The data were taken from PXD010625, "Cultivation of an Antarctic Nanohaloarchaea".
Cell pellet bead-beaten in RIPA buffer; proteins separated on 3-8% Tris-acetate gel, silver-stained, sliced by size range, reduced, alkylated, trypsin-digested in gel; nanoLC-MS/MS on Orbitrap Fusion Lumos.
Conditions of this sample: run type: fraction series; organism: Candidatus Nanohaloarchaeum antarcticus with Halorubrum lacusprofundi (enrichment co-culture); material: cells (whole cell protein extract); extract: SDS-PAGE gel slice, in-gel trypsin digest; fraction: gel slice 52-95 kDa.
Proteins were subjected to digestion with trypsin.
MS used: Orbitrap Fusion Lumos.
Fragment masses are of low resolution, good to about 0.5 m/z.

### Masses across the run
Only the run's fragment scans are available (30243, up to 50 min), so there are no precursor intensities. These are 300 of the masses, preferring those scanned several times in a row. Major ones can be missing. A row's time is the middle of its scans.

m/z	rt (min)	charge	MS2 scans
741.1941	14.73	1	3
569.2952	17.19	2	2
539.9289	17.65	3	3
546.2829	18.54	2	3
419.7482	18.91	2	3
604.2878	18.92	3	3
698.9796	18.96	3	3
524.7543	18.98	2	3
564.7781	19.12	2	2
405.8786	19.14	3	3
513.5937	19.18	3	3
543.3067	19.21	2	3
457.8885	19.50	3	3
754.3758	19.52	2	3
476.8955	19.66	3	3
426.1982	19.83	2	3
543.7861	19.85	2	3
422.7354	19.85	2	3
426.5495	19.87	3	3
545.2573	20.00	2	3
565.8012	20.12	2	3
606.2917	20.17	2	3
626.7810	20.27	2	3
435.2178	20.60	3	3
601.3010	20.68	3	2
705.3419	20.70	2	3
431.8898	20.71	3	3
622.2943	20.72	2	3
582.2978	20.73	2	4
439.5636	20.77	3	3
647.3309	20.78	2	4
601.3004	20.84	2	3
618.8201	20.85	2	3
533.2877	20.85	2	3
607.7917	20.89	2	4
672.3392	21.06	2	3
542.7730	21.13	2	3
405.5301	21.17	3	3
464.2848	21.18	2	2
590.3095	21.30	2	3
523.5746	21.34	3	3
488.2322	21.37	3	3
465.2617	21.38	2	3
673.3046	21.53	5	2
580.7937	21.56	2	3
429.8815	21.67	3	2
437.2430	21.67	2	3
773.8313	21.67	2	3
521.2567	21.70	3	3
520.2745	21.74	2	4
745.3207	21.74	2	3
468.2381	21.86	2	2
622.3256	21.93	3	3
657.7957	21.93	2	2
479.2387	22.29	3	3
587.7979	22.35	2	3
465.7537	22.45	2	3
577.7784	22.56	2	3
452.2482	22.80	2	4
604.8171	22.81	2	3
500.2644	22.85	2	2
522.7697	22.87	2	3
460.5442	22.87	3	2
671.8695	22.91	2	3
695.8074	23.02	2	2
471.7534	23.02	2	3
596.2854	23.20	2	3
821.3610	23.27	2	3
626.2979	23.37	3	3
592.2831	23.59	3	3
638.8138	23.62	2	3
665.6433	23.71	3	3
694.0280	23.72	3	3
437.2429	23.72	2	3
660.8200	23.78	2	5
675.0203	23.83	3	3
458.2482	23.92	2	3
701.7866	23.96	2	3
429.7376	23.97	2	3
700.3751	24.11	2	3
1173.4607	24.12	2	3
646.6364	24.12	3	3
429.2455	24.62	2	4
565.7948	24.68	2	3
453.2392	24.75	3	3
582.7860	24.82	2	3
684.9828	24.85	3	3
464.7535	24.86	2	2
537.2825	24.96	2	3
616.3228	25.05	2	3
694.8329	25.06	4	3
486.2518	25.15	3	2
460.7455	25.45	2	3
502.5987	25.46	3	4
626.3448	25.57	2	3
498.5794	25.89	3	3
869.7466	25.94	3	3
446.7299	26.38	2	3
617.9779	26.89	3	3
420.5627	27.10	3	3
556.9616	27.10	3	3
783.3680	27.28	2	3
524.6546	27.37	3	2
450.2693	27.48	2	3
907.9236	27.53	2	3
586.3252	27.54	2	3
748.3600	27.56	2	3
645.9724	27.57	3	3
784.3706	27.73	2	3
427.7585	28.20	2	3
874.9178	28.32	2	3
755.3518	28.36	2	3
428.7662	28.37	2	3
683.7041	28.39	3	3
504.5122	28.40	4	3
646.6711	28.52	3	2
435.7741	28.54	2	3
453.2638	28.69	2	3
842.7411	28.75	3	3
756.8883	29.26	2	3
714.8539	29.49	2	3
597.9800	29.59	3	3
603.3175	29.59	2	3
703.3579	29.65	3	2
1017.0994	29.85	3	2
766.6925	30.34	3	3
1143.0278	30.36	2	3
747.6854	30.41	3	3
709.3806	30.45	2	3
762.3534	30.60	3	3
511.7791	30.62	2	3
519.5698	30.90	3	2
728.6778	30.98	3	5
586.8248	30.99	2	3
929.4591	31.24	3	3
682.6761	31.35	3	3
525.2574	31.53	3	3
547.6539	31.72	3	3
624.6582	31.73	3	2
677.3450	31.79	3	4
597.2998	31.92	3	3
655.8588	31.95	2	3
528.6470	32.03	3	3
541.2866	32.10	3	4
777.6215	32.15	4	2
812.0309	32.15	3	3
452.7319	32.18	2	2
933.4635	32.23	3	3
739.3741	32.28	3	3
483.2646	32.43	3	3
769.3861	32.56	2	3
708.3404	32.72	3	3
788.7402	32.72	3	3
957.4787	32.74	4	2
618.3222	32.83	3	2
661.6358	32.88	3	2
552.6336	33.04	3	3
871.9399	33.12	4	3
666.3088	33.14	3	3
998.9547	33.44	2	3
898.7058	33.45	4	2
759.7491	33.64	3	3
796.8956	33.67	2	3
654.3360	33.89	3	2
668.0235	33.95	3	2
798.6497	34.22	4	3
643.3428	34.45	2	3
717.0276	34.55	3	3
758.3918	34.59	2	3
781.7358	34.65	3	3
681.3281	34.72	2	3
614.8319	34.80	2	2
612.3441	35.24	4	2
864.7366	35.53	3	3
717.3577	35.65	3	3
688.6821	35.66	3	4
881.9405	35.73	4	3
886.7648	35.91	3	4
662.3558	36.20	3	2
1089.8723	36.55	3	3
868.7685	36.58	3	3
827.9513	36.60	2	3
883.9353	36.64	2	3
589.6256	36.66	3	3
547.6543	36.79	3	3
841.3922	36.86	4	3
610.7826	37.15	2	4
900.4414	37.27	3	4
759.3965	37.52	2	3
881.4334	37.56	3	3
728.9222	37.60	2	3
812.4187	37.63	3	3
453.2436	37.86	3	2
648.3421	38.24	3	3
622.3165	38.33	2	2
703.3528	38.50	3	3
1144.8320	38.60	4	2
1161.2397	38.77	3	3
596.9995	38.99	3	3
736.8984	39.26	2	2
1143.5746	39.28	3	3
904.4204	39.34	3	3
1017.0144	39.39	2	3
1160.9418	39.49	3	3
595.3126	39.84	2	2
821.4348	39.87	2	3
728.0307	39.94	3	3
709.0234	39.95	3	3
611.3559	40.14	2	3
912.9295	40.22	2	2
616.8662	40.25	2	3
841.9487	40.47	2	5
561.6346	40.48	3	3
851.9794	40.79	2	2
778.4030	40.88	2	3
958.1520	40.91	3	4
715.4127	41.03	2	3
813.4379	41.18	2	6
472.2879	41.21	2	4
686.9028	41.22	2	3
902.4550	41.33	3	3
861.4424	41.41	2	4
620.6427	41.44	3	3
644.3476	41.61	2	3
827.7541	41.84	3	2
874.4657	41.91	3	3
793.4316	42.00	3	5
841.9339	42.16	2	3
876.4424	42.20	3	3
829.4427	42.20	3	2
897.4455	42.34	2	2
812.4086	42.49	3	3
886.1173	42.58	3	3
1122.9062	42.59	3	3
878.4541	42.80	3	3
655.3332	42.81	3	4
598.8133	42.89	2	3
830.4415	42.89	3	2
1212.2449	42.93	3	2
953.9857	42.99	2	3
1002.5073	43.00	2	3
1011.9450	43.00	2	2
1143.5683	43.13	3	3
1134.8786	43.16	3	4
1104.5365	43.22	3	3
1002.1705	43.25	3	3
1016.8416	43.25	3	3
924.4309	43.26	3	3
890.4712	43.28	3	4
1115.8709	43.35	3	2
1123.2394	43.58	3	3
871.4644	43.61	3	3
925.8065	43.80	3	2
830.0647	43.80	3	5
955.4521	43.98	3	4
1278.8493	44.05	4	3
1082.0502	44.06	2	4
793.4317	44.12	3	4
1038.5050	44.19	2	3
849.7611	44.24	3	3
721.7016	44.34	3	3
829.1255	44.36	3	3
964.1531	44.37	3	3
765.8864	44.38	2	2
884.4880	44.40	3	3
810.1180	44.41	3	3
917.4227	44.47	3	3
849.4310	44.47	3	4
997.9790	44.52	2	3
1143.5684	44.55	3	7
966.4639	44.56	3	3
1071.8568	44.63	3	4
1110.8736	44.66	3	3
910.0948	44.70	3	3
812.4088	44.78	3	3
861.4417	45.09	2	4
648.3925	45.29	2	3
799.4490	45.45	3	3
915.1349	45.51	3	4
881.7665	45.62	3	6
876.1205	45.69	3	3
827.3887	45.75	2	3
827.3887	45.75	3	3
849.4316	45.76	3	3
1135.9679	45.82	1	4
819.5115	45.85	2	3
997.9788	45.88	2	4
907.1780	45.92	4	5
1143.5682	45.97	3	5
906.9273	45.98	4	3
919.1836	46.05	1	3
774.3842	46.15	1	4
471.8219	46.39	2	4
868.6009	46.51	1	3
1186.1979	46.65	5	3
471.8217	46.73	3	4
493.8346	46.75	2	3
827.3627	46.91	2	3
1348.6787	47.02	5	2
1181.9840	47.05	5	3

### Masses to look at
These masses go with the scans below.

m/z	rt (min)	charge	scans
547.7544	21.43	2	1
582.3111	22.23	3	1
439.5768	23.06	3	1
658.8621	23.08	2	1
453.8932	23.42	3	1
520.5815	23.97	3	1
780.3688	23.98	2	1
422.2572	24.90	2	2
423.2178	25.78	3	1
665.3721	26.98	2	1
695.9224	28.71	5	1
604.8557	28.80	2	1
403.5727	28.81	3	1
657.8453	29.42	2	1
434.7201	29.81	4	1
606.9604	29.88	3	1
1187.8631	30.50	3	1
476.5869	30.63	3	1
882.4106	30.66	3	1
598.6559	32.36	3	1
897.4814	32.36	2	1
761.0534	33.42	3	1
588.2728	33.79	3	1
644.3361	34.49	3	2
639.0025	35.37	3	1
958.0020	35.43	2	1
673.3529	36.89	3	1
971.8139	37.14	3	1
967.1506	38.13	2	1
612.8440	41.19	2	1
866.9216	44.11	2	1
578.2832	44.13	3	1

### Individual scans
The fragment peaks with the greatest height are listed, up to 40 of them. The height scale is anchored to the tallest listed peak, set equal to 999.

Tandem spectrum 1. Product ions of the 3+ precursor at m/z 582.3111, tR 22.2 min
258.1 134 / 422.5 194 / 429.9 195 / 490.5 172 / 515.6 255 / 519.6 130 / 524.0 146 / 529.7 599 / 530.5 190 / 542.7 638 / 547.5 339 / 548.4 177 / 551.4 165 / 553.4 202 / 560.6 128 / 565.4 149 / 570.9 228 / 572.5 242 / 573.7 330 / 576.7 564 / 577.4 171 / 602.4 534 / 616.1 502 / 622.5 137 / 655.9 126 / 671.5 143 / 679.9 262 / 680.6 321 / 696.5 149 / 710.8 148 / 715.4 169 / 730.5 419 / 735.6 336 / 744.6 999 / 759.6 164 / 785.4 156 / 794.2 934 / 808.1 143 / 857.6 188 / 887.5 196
Possible sequences: {"SAVEKAEGDKQSNIIR": "confident"}
Fragment matches:
* 429.9 = y7(2+)
* 529.7 = y14(3+)
* 572.5 = b11(2+)
* 576.7 = precursor-18(3+)
* 602.4 = y5
* 616.1 = y11(2+) or b12(2+)
* 679.9 = y12(2+)
* 715.4 = b7
* 730.5 = y6
* 744.6 = y13(2+)
* 794.2 = y14(2+)
* 887.5 = b9

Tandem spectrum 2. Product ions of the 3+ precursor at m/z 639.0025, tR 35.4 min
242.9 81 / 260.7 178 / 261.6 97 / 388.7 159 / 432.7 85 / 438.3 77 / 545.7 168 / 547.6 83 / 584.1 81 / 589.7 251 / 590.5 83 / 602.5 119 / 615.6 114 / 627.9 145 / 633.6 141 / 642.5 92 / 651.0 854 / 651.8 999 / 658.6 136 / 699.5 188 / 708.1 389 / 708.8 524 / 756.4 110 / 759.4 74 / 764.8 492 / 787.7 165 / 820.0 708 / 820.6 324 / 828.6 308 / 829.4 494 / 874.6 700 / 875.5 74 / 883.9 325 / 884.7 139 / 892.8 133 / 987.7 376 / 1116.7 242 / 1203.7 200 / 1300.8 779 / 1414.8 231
Possible sequences: {"MQQLNPSEISEIIKER": "confident"}
Fragment matches:
* 602.5 = y10(2+)
* 651.0 = y11(2+)
* 658.6 = y5
* 708.1 = y12(2+)
* 764.8 = y13(2+)
* 787.7 = y6
* 828.6 = y14(2+)
* 874.6 = y7
* 875.5 = y7 iso1
* 892.8 = y15(2+)
* 987.7 = y8
* 1116.7 = y9
* 1203.7 = y10
* 1300.8 = y11
* 1414.8 = y12

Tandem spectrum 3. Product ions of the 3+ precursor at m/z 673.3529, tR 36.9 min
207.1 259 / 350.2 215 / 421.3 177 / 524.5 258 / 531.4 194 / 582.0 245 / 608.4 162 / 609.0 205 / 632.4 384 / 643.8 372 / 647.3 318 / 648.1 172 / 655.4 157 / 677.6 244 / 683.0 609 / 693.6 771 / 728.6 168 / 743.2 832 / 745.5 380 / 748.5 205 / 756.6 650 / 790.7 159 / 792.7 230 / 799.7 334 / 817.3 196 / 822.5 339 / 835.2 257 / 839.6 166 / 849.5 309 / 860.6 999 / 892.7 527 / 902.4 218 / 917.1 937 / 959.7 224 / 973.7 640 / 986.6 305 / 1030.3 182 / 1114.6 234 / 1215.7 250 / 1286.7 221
Possible sequences: {"SFDALVVATGAHTAGFLGGAR": "confident"}
Fragment matches:
* 207.1 = a2
* 350.2 = b3
* 421.3 = b4
* 608.4 = y13(2+)
* 643.8 = y14(2+)
* 677.6 = y7
* 693.6 = y15(2+)
* 743.2 = y16(2+)
* 748.5 = y8
* 790.7 = y17-18(2+)
* 799.7 = y17(2+)
* 835.2 = y18(2+)
* 849.5 = y9
* 892.7 = y19(2+)
* 986.6 = y10
* 1114.6 = y12
* 1215.7 = y13
* 1286.7 = y14

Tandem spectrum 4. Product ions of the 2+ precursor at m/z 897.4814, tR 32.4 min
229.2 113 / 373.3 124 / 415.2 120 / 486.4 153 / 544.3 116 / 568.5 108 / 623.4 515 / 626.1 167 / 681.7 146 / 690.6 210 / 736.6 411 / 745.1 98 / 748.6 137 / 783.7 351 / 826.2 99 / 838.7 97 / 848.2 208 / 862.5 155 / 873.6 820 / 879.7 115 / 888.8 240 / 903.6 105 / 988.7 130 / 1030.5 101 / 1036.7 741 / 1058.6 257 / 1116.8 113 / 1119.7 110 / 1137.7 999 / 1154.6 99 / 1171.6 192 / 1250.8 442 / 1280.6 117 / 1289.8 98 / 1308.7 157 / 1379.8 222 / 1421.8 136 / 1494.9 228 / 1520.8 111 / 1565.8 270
Possible sequences: {"VEADELTYHLHIVVR": "confident"}
Fragment matches:
* 229.2 = b2
* 373.3 = y3
* 415.2 = b4
* 486.4 = y4
* 544.3 = b5
* 623.4 = y5
* 626.1 = y10(2+)
* 681.7 = y11-18(2+)
* 690.6 = y11(2+)
* 736.6 = y6
* 783.7 = y13(2+)
* 848.2 = y14(2+)
* 873.6 = y7
* 888.8 = precursor-18(2+)
* 1030.5 = a9
* 1036.7 = y8
* 1058.6 = b9
* 1119.7 = y9-18
* 1137.7 = y9
* 1171.6 = b10
* 1250.8 = y10
* 1308.7 = b11
* 1379.8 = y11
* 1421.8 = b12
* 1494.9 = y12
* 1520.8 = b13
* 1565.8 = y13

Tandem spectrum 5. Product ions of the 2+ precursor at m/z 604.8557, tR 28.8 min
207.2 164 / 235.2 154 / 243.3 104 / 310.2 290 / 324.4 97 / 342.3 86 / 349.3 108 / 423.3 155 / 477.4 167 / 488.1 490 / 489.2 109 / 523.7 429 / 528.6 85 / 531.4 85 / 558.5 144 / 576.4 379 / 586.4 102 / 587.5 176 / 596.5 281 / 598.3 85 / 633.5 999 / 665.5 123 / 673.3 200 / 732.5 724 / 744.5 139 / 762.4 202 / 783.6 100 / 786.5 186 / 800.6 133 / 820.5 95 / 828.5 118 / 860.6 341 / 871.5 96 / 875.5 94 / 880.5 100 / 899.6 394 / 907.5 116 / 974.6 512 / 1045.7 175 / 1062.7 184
Possible sequences: {"YANKVPLLYK": "confident"}
Fragment matches:
* 207.2 = a2
* 235.2 = b2
* 310.2 = y2
* 349.3 = b3
* 423.3 = y3
* 477.4 = b4
* 488.1 = y8(2+)
* 523.7 = y9(2+)
* 576.4 = b5
* 633.5 = y5
* 673.3 = b6
* 732.5 = y6
* 786.5 = b7
* 860.6 = y7
* 899.6 = b8
* 974.6 = y8
* 1045.7 = y9
* 1062.7 = b9

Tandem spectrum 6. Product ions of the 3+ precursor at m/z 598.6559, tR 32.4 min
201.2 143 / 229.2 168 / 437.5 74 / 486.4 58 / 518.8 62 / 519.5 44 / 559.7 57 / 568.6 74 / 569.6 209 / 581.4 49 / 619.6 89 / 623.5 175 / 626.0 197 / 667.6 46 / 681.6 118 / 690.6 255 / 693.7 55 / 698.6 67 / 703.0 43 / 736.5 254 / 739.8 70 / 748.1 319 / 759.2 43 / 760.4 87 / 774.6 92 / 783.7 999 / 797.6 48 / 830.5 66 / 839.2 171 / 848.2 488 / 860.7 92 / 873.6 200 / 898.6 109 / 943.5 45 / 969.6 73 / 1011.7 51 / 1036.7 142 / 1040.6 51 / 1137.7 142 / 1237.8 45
Same neutral mass as scan 4, at another charge and at about the same time. The peaks in common include scan 4's y6, y7, y8, y9, y10(2+), y11(2+), y13(2+) and y14(2+).
Possible sequences: {"VEADELTYHLHIVVR": "confident"}
Fragment matches:
* 201.2 = a2
* 229.2 = b2
* 437.5 = y7(2+)
* 486.4 = y4
* 518.8 = y8(2+)
* 569.6 = y9(2+)
* 623.5 = y5
* 626.0 = y10(2+)
* 681.6 = y11-18(2+)
* 690.6 = y11(2+)
* 736.5 = y6
* 748.1 = y12(2+)
* 774.6 = y13-18(2+)
* 783.7 = y13(2+)
* 839.2 = y14-18(2+)
* 848.2 = y14(2+)
* 873.6 = y7
* 1036.7 = y8
* 1040.6 = b9-18
* 1137.7 = y9

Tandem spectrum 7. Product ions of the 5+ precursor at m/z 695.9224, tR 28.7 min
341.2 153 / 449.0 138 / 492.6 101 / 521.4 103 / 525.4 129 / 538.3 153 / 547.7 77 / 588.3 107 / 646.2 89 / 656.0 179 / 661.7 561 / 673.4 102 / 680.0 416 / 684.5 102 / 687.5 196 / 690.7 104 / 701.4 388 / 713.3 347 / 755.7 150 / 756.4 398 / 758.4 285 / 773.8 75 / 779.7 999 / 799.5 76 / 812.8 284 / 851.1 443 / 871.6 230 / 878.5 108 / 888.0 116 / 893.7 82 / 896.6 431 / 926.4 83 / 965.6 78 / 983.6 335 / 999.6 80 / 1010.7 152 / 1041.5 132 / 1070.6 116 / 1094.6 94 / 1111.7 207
Possible sequences: {"NTHNAYPQDVAEVGFAAERDDSENTNVAERR": "fairly confident"}
Fragment matches:
* 521.4 = b9(2+) or b5-17
* 538.3 = b5
* 588.3 = y15(3+) or y10(2+)
* 646.2 = y11(2+)
* 673.4 = a6
* 680.0 = y18(3+)
* 701.4 = b6
* 779.7 = y21(3+)
* 812.8 = y22(3+)
* 851.1 = y23(3+)
* 893.7 = b17(2+) or y24(3+)
* 926.4 = b8
* 1041.5 = b9
* 1070.6 = y9-18

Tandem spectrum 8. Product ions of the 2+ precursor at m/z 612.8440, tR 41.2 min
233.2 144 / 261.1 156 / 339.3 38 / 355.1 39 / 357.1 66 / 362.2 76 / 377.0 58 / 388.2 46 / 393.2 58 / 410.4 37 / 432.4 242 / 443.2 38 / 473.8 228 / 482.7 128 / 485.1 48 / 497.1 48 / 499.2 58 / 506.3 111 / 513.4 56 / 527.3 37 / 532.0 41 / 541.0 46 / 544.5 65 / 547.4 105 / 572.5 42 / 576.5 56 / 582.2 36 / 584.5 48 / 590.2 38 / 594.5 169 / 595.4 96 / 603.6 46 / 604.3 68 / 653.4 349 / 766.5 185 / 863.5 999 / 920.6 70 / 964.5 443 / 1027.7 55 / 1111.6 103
Possible sequences: {"LFTPIFLMSR": "confident"}
Fragment matches:
* 233.2 = a2
* 261.1 = b2
* 362.2 = b3
* 393.2 = y3
* 432.4 = y7(2+)
* 473.8 = y8-18(2+)
* 482.7 = y8(2+)
* 506.3 = y4
* 547.4 = y9-18(2+)
* 572.5 = b5
* 653.4 = y5
* 766.5 = y6
* 863.5 = y7
* 964.5 = y8
* 1111.6 = y9

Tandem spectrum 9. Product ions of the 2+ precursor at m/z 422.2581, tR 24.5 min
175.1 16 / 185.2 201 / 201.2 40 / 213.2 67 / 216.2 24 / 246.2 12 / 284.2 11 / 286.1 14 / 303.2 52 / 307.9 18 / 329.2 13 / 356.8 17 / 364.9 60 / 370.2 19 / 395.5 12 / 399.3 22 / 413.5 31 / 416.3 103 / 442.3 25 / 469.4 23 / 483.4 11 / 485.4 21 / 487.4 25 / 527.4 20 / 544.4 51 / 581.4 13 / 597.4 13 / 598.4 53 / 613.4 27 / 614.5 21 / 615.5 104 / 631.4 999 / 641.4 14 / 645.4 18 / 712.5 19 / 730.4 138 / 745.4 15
Possible sequences: not identified

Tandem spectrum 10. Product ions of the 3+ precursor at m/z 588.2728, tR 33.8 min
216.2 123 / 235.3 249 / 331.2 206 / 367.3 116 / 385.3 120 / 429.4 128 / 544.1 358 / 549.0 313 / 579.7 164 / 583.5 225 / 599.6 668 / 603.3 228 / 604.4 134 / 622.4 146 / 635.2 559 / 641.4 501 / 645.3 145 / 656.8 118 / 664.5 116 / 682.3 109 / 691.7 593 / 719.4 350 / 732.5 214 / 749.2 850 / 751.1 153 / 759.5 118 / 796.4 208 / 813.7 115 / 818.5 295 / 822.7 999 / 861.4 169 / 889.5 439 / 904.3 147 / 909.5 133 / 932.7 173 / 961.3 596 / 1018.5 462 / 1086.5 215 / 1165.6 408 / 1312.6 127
Possible sequences: {"VYSTFFEAVDYHER": "confident"}
Fragment matches:
* 235.3 = a2
* 583.5 = y9(2+)
* 604.4 = y4
* 656.8 = y10(2+)
* 719.4 = y5
* 751.1 = y12(2+)
* 818.5 = y6
* 889.5 = y7
* 1018.5 = y8
* 1165.6 = y9
* 1312.6 = y10

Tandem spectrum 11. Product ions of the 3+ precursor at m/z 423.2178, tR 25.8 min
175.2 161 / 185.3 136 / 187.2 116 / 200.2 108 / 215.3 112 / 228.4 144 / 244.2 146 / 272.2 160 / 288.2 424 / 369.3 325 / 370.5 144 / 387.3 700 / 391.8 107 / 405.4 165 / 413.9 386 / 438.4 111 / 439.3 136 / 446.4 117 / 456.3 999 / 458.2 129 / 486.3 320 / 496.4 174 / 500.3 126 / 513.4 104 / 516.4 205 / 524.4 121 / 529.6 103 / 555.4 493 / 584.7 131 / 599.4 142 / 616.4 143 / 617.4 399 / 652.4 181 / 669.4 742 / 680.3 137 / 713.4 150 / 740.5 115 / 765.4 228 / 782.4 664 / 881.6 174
Possible sequences: {"VD(cam)DVLNVSGHR": "doubtful", "(cam)-VDDVLNVSGHR": "doubtful", "VDD(cam)VLNVSGHR": "doubtful"}
Same sequence; the site is what is uncertain.
Fragment matches (best match):
* 175.2 = y1
* 244.2 = a2
* 272.2 = b2
* 369.3 = y3
* 387.3 = b3
* 391.8 = y7(2+)
* 456.3 = y4
* 486.3 = b4
* 555.4 = y5
* 584.7 = y10(2+)
* 599.4 = b5
* 652.4 = y6-17
* 669.4 = y6
* 713.4 = b6
* 765.4 = y7-17
* 782.4 = y7
* 881.6 = y8

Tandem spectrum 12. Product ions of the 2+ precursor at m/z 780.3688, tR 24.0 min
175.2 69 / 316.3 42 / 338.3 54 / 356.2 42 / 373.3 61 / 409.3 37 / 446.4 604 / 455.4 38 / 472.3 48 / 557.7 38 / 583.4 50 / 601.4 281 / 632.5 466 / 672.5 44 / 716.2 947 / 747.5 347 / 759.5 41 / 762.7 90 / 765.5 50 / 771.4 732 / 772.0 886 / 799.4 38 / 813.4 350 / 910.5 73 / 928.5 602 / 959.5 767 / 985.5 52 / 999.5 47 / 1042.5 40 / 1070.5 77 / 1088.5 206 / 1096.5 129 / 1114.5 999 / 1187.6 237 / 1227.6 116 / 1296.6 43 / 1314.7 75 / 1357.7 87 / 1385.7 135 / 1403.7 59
Possible sequences: {"ESRVEPDDADLSAR": "confident"}
Fragment matches:
* 175.2 = y1
* 316.3 = y3-17
* 356.2 = b3-17
* 373.3 = b3
* 446.4 = y4
* 455.4 = b4-17
* 472.3 = b4
* 583.4 = b5-18
* 601.4 = b5
* 632.5 = y6
* 672.5 = y12(2+)
* 716.2 = y13(2+)
* 747.5 = y7
* 771.4 = precursor-18(2+)
* 813.4 = b7
* 910.5 = b8-18
* 928.5 = b8
* 959.5 = y9
* 999.5 = b9
* 1070.5 = y10-18
* 1088.5 = y10
* 1096.5 = b10-18
* 1114.5 = b10
* 1187.6 = y11
* 1227.6 = b11
* 1296.6 = b12-18
* 1314.7 = b12
* 1357.7 = a13
* 1385.7 = b13

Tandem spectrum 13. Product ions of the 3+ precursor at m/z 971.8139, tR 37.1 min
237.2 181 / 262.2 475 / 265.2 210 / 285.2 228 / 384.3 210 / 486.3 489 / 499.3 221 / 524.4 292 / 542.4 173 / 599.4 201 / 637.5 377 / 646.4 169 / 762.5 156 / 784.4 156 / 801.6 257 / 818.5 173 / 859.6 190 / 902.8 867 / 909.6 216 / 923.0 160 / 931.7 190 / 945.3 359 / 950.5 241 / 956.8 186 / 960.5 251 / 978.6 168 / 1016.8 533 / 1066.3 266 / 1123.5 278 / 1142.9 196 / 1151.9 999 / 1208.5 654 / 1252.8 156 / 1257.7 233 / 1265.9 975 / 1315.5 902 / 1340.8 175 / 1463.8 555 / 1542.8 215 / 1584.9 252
Possible sequences: {"M(ox)HVDLGNVLDTTPGLTEETLDRLDSR": "fairly confident"}
Fragment matches:
* 262.2 = y2
* 285.2 = b2
* 384.3 = b3
* 499.3 = b4
* 646.4 = y5
* 801.6 = y14(2+)
* 902.8 = y16(2+)
* 923.0 = y25(3+)
* 978.6 = b9-17
* 1016.8 = y18(2+)
* 1066.3 = y19(2+)
* 1123.5 = y20(2+)
* 1142.9 = y21-18(2+)
* 1151.9 = y21(2+)
* 1208.5 = y22(2+)
* 1265.9 = y23(2+)
* 1315.5 = y24(2+)
* 1584.9 = y14-17

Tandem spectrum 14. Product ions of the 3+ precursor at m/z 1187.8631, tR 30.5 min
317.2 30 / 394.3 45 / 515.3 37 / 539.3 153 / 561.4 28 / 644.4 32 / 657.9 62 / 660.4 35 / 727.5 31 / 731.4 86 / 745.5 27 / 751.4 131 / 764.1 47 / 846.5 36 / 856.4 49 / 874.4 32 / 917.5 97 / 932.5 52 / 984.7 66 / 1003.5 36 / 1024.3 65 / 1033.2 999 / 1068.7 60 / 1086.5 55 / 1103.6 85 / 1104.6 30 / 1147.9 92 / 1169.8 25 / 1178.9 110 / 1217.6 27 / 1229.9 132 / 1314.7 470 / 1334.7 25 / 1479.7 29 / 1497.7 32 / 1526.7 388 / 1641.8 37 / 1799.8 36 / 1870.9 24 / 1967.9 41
Possible sequences: {"DVTQAETEETPGPAAPPAGTDPDPNADADAVEDAAR": "confident"}
Fragment matches:
* 317.2 = y3
* 515.3 = b5
* 561.4 = y5
* 644.4 = b6
* 657.9 = y13(2+)
* 660.4 = y6
* 727.5 = b7-18
* 731.4 = y7
* 745.5 = b7
* 764.1 = y15(2+)
* 856.4 = b8-18
* 874.4 = b8
* 917.5 = y9
* 984.7 = y20(2+)
* 1003.5 = b9
* 1033.2 = y21(2+)
* 1068.7 = y22(2+)
* 1103.6 = y11
* 1217.6 = y12
* 1229.9 = y26(2+)
* 1314.7 = y13
* 1479.7 = b15-18
* 1497.7 = b15
* 1526.7 = y15
* 1641.8 = y16
* 1799.8 = y18
* 1870.9 = y19
* 1967.9 = y20

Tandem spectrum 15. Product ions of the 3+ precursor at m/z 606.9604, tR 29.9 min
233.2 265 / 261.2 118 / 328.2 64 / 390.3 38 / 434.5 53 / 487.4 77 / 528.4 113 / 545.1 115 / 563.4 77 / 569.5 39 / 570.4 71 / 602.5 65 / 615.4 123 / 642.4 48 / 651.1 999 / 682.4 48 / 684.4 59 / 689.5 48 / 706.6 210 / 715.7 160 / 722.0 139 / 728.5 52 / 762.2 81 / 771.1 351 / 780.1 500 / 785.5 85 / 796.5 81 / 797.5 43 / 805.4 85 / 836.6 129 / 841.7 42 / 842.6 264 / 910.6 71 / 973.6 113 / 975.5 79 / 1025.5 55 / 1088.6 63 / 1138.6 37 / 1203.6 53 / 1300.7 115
Possible sequences: {"FLEEPDDMGGLSPQKR": "confident"}
Fragment matches:
* 233.2 = a2
* 261.2 = b2
* 390.3 = b3
* 434.5 = y12(3+)
* 487.4 = y9(2+)
* 528.4 = y4
* 545.1 = y10(2+)
* 602.5 = y11(2+)
* 615.4 = y5
* 651.1 = y12(2+)
* 706.6 = y13-18(2+)
* 715.7 = y13(2+)
* 728.5 = y6
* 771.1 = y14-18(2+)
* 780.1 = y14(2+)
* 785.5 = y7
* 836.6 = y15(2+)
* 842.6 = y8
* 973.6 = y9
* 1088.6 = y10
* 1203.6 = y11
* 1300.7 = y12

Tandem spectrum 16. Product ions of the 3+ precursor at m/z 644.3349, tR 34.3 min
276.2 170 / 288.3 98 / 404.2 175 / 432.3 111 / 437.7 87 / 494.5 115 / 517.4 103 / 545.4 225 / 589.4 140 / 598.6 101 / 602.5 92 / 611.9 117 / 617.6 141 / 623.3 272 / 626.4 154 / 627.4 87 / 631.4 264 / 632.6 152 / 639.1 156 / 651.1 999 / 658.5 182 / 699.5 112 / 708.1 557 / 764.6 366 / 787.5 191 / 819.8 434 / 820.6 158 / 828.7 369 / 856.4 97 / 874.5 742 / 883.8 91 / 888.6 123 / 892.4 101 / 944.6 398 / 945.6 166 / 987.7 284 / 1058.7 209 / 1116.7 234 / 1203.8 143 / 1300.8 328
Relative to scan 2, the neutral mass is about 16.00 Da heavier. Shared peaks include that scan's y10, y10(2+), y11, y11(2+), y12(2+), y13(2+), y14(2+) and y15(2+).
Possible sequences: {"M(ox)QQLNPSEISEIIKER": "confident"}
Fragment matches:
* 276.2 = b2
* 404.2 = b3
* 432.3 = y3
* 494.5 = y8(2+)
* 517.4 = b4
* 545.4 = y4
* 602.5 = y10(2+)
* 631.4 = b5
* 651.1 = y11(2+)
* 658.5 = y5
* 708.1 = y12(2+)
* 764.6 = y13(2+)
* 787.5 = y6
* 828.7 = y14(2+)
* 874.5 = y7
* 892.4 = y15(2+)
* 944.6 = b8
* 945.6 = b8 iso1
* 987.7 = y8
* 1116.7 = y9
* 1203.8 = y10
* 1300.8 = y11

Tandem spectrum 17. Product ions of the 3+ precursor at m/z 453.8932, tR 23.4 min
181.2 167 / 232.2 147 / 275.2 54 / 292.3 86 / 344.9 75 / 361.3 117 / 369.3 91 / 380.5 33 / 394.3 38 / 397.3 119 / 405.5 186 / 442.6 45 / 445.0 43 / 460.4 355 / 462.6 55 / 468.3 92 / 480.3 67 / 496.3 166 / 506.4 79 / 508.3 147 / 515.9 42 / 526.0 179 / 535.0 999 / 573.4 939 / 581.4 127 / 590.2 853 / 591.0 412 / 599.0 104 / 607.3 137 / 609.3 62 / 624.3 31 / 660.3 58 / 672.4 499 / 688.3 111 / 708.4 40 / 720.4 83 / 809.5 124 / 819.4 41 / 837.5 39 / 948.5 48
Possible sequences: {"DVSQELDPDTLK": "doubtful"}
Fragment matches:
* 181.2 = y3(2+)
* 344.9 = y6(2+)
* 361.3 = y3
* 394.3 = b7(2+)
* 442.6 = b8(2+)
* 573.4 = y5
* 607.3 = b11(2+)
* 672.4 = b6
* 688.3 = y6

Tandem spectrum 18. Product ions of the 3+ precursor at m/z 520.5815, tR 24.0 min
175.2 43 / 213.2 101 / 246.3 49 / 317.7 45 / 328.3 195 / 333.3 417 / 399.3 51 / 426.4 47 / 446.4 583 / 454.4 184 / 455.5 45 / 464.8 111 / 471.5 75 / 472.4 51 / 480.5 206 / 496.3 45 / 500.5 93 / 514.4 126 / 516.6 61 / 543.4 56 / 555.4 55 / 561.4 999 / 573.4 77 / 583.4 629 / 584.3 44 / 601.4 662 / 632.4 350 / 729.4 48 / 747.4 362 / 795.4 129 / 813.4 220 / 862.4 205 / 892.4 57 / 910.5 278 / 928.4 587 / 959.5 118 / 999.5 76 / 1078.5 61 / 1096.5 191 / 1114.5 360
The same neutral mass as scan 12, in a different charge state and at about the same time. The peaks in common include that scan's b8, b9, b10, y1, y4, y6, y7 and y9.
Possible sequences: {"ESRVEPDDADLSAR": "confident"}
Fragment matches:
* 175.2 = y1
* 246.3 = y2
* 333.3 = y3
* 446.4 = y4
* 454.4 = b4-18
* 455.5 = b4-18 iso1
* 464.8 = b8(2+)
* 480.5 = y9(2+)
* 500.5 = b9(2+)
* 543.4 = y5-18
* 561.4 = y5
* 573.4 = a5
* 583.4 = b5-18
* 601.4 = b5
* 632.4 = y6
* 729.4 = y7-18
* 747.4 = y7
* 795.4 = b7-18
* 813.4 = b7
* 862.4 = y8
* 910.5 = b8-18
* 928.4 = b8
* 959.5 = y9
* 999.5 = b9
* 1096.5 = b10-18
* 1114.5 = b10

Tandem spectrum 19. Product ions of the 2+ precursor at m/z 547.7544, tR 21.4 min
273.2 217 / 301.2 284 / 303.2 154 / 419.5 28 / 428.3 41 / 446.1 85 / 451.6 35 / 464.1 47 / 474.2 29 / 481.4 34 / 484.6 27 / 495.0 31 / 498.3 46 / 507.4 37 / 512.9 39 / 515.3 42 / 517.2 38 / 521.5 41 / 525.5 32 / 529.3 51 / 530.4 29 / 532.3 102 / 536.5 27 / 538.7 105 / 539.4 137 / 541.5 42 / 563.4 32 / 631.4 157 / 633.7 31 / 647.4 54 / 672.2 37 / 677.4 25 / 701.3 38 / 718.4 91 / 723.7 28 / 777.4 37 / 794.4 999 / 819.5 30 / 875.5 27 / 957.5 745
Possible sequences: {"HYYVNDAGR": "confident"}
Fragment matches:
* 273.2 = a2
* 301.2 = b2
* 303.2 = y3
* 446.1 = b3-18
* 464.1 = b3
* 515.3 = y5-17
* 532.3 = y5
* 538.7 = precursor-18(2+)
* 563.4 = b4
* 631.4 = y6
* 677.4 = b5
* 777.4 = y7-17
* 794.4 = y7
* 957.5 = y8

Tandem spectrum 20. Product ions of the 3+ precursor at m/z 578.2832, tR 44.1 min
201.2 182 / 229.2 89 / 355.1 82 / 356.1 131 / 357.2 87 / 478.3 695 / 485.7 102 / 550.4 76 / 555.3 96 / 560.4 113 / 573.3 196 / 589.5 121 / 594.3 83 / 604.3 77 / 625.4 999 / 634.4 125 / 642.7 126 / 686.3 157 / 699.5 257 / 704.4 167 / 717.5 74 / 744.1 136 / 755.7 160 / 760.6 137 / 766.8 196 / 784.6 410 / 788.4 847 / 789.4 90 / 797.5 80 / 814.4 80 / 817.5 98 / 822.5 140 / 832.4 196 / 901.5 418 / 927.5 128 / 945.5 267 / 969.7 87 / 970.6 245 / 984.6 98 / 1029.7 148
Possible sequences: {"DLQDTMQLYFGVFR": "confident"}
Fragment matches:
* 201.2 = a2
* 229.2 = b2
* 478.3 = y4
* 573.3 = b5
* 625.4 = y5
* 686.3 = b6-18
* 704.4 = b6
* 744.1 = y12-18(2+)
* 788.4 = y6
* 789.4 = y6 iso1
* 814.4 = b7-18
* 832.4 = b7
* 901.5 = y7
* 927.5 = b8-18
* 945.5 = b8
* 1029.7 = y8

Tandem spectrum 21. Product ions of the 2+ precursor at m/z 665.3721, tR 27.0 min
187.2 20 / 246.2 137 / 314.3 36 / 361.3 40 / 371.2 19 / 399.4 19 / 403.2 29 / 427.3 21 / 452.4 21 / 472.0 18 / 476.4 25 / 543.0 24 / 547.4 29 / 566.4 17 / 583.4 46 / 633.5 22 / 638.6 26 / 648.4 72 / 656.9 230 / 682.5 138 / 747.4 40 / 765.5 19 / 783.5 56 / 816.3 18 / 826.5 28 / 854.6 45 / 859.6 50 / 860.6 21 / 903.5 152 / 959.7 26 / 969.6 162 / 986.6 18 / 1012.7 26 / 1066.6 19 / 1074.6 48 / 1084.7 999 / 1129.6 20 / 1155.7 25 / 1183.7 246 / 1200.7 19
Possible sequences: {"VRDVLVTADDVK": "confident"}
Fragment matches:
* 246.2 = y2
* 361.3 = y3
* 371.2 = b3
* 452.4 = b4-18
* 476.4 = y4
* 543.0 = b10(2+)
* 547.4 = y5
* 566.4 = b5-17
* 583.4 = b5
* 648.4 = y6
* 682.5 = b6
* 747.4 = y7
* 783.5 = b7
* 826.5 = a8
* 854.6 = b8
* 959.7 = y9
* 969.6 = b9
* 1066.6 = b10-18
* 1074.6 = y10
* 1084.7 = b10
* 1155.7 = a11
* 1183.7 = b11

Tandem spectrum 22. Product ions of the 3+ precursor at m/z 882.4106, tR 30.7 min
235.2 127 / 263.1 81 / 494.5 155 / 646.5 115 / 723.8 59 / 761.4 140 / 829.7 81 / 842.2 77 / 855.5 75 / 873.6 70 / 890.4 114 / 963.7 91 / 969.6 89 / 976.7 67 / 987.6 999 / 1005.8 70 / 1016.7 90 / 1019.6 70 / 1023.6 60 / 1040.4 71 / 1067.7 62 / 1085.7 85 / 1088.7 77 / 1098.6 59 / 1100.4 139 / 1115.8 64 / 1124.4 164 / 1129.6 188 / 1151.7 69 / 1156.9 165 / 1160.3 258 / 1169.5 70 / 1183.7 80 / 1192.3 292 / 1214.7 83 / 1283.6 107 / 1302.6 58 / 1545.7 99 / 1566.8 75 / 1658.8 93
Possible sequences: {"VYAGGSARDM(ox)YDENLPEDTVSAIR": "fairly confident"}
Fragment matches:
* 235.2 = a2
* 263.1 = b2
* 494.5 = y9(2+)
* 646.5 = y6
* 761.4 = y7
* 829.7 = b15(2+)
* 873.6 = y8-17
* 890.4 = y8
* 969.6 = y9-18
* 987.6 = y9
* 1100.4 = b20(2+)
* 1156.9 = y21(2+)
* 1169.5 = b11-18
* 1192.3 = y22(2+)
* 1214.7 = y11
* 1302.6 = b12
* 1545.7 = b14
* 1658.8 = b15

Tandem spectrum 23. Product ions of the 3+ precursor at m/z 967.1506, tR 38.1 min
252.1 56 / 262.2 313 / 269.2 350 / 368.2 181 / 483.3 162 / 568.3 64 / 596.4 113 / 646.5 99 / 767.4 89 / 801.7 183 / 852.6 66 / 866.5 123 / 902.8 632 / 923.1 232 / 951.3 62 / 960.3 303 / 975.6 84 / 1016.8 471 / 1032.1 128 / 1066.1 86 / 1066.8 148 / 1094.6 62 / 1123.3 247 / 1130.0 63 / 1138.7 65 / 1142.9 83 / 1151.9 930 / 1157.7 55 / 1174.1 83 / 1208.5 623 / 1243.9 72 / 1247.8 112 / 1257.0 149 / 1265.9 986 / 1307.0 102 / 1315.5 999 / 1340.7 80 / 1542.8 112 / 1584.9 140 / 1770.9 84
Possible sequences: {"MHVDLGNVLDTTPGLTEETLDRLDSR picked at isotope +2": "confident"}
Fragment matches:
* 252.1 = b2-17
* 262.2 = y2
* 269.2 = b2
* 368.2 = b3
* 483.3 = b4
* 596.4 = b5
* 646.5 = y5
* 767.4 = b7
* 801.7 = y14(2+)
* 866.5 = b8
* 902.8 = y16(2+)
* 923.1 = y25(3+)
* 951.3 = y17-18(2+)
* 960.3 = y17(2+)
* 975.6 = y8
* 1016.8 = y18(2+)
* 1066.1 = y19(2+)
* 1094.6 = b10
* 1123.3 = y20(2+)
* 1142.9 = y21-18(2+)
* 1151.9 = y21(2+)
* 1208.5 = y22(2+)
* 1257.0 = y23-18(2+)
* 1265.9 = y23(2+)
* 1315.5 = y24(2+)
* 1584.9 = y14-17

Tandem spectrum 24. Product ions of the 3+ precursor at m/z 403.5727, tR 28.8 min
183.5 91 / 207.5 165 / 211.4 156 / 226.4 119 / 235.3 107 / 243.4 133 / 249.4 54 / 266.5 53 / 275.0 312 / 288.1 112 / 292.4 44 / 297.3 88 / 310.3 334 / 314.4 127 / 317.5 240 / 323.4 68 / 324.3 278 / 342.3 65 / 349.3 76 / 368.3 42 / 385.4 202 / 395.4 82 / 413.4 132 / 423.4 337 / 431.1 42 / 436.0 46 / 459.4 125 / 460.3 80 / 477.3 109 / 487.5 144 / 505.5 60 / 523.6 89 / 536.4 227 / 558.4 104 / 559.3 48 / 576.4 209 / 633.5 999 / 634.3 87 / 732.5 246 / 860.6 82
The same neutral mass as scan 5, in a different charge state and at about the same time. The peaks in common include that scan's b4, b5, y2, y3, y5, y6, y7 and y9(2+).
Possible sequences: {"YANKVPLLYK": "confident"}
Fragment matches:
* 292.4 = y2-18
* 310.3 = y2
* 317.5 = y5(2+)
* 349.3 = b3
* 423.4 = y3
* 431.1 = y7(2+)
* 459.4 = b4-18
* 477.3 = b4
* 523.6 = y9(2+)
* 536.4 = y4
* 558.4 = b5-18
* 576.4 = b5
* 633.5 = y5
* 634.3 = y5 iso1
* 732.5 = y6
* 860.6 = y7

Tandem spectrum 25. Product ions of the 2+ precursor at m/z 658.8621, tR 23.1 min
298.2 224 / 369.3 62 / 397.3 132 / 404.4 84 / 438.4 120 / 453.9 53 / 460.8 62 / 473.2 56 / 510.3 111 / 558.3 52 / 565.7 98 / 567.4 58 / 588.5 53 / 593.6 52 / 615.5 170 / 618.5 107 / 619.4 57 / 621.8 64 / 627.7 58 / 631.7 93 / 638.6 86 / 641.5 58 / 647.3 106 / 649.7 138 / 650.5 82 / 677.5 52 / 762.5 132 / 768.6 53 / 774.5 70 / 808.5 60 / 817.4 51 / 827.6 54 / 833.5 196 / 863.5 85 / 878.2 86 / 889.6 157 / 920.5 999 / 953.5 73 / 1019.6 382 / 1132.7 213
Possible sequences: {"SPLVSADTKATAR": "confident"}
Fragment matches:
* 298.2 = b3
* 369.3 = a4
* 397.3 = b4
* 460.8 = y9(2+)
* 510.3 = y10(2+)
* 615.5 = y12(2+)
* 647.3 = y6
* 649.7 = precursor-18(2+)
* 762.5 = y7
* 833.5 = y8
* 920.5 = y9
* 953.5 = b10-17
* 1019.6 = y10
* 1132.7 = y11

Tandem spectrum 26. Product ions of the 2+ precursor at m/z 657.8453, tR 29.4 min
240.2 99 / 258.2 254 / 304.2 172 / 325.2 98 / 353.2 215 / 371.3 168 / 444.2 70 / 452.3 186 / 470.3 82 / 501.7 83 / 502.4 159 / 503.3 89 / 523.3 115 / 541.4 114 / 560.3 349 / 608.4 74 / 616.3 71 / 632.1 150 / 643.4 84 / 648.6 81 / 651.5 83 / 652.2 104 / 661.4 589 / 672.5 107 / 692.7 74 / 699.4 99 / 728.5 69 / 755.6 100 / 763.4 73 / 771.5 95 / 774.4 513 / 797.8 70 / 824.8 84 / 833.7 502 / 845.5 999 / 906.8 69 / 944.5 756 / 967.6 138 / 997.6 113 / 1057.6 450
Possible sequences: {"EQIVAITGPC(cam)AR": "confident"}
Fragment matches:
* 240.2 = b2-18
* 258.2 = b2
* 353.2 = b3-18
* 371.3 = b3
* 452.3 = b4-18
* 470.3 = b4
* 503.3 = y4
* 523.3 = b5-18
* 541.4 = b5
* 560.3 = y5
* 643.4 = y6-18
* 661.4 = y6
* 755.6 = b7
* 774.4 = y7
* 845.5 = y8
* 944.5 = y9
* 1057.6 = y10

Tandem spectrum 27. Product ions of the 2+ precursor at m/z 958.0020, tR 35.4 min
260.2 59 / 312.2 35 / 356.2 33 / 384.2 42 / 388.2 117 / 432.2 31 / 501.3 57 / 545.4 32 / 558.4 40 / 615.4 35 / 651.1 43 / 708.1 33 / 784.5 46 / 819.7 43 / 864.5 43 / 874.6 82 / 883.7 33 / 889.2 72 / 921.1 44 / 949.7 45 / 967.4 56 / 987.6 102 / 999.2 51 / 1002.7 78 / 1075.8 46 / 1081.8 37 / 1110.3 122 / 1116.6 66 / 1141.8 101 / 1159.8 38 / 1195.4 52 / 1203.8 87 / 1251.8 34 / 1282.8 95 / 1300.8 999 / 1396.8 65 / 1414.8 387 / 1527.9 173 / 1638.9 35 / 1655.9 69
Same neutral mass as scan 2, in a different charge state and at about the same time. Recurring here: that scan's y7, y8, y9, y10, y11, y11(2+), y12 and y12(2+).
Possible sequences: {"MQQLNPSEISEIIKER": "confident"}
Fragment matches:
* 260.2 = b2
* 388.2 = b3
* 432.2 = y3
* 501.3 = b4
* 545.4 = y4
* 615.4 = b5
* 651.1 = y11(2+)
* 708.1 = y12(2+)
* 874.6 = y7
* 883.7 = y15-18(2+)
* 987.6 = y8
* 1116.6 = y9
* 1203.8 = y10
* 1282.8 = y11-18
* 1300.8 = y11
* 1396.8 = y12-18
* 1414.8 = y12
* 1527.9 = y13
* 1638.9 = y14-17
* 1655.9 = y14

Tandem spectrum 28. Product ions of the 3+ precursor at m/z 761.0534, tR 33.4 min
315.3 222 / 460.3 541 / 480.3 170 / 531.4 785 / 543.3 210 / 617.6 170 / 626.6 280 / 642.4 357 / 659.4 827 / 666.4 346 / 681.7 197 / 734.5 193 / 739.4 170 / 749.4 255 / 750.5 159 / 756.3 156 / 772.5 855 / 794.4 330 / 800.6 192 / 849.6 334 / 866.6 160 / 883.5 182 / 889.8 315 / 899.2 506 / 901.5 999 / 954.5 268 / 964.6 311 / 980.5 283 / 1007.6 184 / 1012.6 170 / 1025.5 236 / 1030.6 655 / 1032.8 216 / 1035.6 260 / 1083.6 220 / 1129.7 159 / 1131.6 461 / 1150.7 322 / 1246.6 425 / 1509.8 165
Possible sequences: {"AVWKPPAVDADTEELQAGLDR": "confident"}
Fragment matches:
* 460.3 = y4
* 531.4 = y5
* 617.6 = b12-18(2+)
* 626.6 = b12(2+)
* 642.4 = y18(3+) or y6-17
* 659.4 = y6
* 772.5 = y7
* 849.6 = b8
* 883.5 = y8-18
* 899.2 = y17(2+)
* 901.5 = y8
* 964.6 = b9
* 1007.6 = a10
* 1012.6 = y9-18
* 1030.6 = y9
* 1035.6 = b10
* 1131.6 = y10
* 1150.7 = b11
* 1246.6 = y11
* 1509.8 = b14

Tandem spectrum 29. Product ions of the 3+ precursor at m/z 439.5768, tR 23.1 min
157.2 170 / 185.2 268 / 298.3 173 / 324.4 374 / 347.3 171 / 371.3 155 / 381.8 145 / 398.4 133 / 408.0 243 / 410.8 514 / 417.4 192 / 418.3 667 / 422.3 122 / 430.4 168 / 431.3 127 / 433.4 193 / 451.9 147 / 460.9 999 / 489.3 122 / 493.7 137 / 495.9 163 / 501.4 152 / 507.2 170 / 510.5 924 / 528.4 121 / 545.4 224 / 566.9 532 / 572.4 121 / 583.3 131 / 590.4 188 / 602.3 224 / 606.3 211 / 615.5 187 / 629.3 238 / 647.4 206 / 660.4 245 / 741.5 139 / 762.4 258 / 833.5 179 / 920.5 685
The same neutral mass as scan 25, in a different charge state and at about the same time. The peaks in common include that scan's b3, y6, y7, y8, y9, y9(2+), y10(2+) and y12(2+).
Possible sequences: {"SPLVSADTKATAR": "confident"}
Fragment matches:
* 157.2 = a2 or y1-18
* 185.2 = b2
* 298.3 = b3
* 324.4 = y6(2+)
* 347.3 = y3
* 381.8 = y7(2+)
* 410.8 = y12(3+)
* 417.4 = y8(2+)
* 418.3 = y4
* 451.9 = y9-18(2+)
* 460.9 = y9(2+)
* 501.4 = y10-18(2+)
* 510.5 = y10(2+)
* 528.4 = y5-18
* 566.9 = y11(2+)
* 615.5 = y12(2+)
* 647.4 = y6
* 762.4 = y7
* 833.5 = y8
* 920.5 = y9

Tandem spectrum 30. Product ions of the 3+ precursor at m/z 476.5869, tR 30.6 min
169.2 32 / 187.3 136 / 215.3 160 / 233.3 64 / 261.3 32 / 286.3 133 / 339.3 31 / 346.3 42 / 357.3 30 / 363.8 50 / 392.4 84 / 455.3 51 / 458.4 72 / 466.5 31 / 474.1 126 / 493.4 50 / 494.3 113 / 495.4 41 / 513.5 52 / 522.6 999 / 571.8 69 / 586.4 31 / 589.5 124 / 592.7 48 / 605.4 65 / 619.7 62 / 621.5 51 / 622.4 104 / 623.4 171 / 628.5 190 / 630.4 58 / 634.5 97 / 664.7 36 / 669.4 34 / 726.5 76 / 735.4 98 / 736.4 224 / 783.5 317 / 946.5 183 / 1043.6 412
Possible sequences: {"VDAVPYGHMLVAR": "confident"}
Fragment matches:
* 187.3 = a2
* 215.3 = b2
* 286.3 = b3
* 357.3 = a4
* 363.8 = y6(2+)
* 392.4 = y7(2+)
* 458.4 = y4
* 474.1 = y8(2+)
* 522.6 = y9(2+)
* 571.8 = y10(2+)
* 589.5 = y5
* 726.5 = y6
* 783.5 = y7
* 946.5 = y8
* 1043.6 = y9

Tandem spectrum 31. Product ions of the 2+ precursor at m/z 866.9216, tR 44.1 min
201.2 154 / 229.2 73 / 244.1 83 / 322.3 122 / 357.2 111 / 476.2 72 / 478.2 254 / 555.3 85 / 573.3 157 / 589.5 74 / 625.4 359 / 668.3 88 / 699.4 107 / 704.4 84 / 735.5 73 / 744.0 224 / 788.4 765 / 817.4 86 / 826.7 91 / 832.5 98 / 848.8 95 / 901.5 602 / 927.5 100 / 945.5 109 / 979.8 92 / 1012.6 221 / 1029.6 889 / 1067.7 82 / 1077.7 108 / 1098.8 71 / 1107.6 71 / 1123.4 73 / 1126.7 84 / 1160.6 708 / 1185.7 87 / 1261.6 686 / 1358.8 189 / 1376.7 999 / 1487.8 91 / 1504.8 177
Same neutral mass as scan 20, at another charge and at about the same time. Recurring here: scan 20's b5, b6, b8, y4, y5, y6, y7 and y8.
Possible sequences: {"DLQDTMQLYFGVFR": "confident"}
Fragment matches:
* 201.2 = a2
* 229.2 = b2
* 322.3 = y2
* 357.2 = b3
* 478.2 = y4
* 555.3 = b5-18
* 573.3 = b5
* 625.4 = y5
* 704.4 = b6
* 744.0 = y12-18(2+)
* 788.4 = y6
* 901.5 = y7
* 927.5 = b8-18
* 945.5 = b8
* 1012.6 = y8-17
* 1029.6 = y8
* 1160.6 = y9
* 1261.6 = y10
* 1358.8 = y11-18
* 1376.7 = y11
* 1487.8 = y12-17
* 1504.8 = y12

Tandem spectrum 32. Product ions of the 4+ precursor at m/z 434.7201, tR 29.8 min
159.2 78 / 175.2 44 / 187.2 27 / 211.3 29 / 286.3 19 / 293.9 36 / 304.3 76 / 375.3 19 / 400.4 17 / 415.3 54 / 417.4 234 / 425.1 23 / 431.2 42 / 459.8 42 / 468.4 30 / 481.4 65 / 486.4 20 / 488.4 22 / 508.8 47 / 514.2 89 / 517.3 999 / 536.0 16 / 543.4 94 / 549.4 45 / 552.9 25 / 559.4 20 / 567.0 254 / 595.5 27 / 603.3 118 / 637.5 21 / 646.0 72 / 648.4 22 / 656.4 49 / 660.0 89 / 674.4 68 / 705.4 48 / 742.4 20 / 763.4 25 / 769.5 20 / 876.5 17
Possible sequences: {"REEFRAEDVWIER picked at isotope +1": "confident"}
Fragment matches:
* 159.2 = immonium W
* 175.2 = y1
* 304.3 = y2
* 415.3 = b3
* 417.4 = y3
* 459.8 = b7(2+)
* 517.3 = b8(2+)
* 567.0 = b9(2+)
* 603.3 = y4
* 660.0 = b10(2+)

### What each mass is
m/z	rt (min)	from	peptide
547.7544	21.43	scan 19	HYYVNDAGR
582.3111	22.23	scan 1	SAVEKAEGDKQSNIIR
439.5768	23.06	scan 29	SPLVSADTKATAR
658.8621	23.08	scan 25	SPLVSADTKATAR
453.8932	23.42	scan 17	DVSQELDPDTLK (only a guess)
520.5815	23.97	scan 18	ESRVEPDDADLSAR
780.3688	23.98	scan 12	ESRVEPDDADLSAR
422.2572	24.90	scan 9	not assigned
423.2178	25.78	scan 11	VD(cam)DVLNVSGHR (only a guess)
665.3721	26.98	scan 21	VRDVLVTADDVK
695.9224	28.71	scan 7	NTHNAYPQDVAEVGFAAERDDSENTNVAERR
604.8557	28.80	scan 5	YANKVPLLYK
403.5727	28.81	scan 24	YANKVPLLYK
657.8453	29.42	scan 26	EQIVAITGPC(cam)AR
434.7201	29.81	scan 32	REEFRAEDVWIER picked at isotope +1
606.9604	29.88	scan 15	FLEEPDDMGGLSPQKR
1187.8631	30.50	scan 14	DVTQAETEETPGPAAPPAGTDPDPNADADAVEDAAR
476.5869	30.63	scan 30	VDAVPYGHMLVAR
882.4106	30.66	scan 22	VYAGGSARDM(ox)YDENLPEDTVSAIR
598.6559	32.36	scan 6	VEADELTYHLHIVVR
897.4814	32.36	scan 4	VEADELTYHLHIVVR
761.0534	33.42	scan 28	AVWKPPAVDADTEELQAGLDR
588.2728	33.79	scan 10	VYSTFFEAVDYHER
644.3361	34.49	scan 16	M(ox)QQLNPSEISEIIKER
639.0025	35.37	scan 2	MQQLNPSEISEIIKER
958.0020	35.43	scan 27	MQQLNPSEISEIIKER
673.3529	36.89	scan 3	SFDALVVATGAHTAGFLGGAR
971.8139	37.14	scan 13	M(ox)HVDLGNVLDTTPGLTEETLDRLDSR
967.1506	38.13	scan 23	MHVDLGNVLDTTPGLTEETLDRLDSR picked at isotope +2
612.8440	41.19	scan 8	LFTPIFLMSR
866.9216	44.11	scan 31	DLQDTMQLYFGVFR
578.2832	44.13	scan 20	DLQDTMQLYFGVFR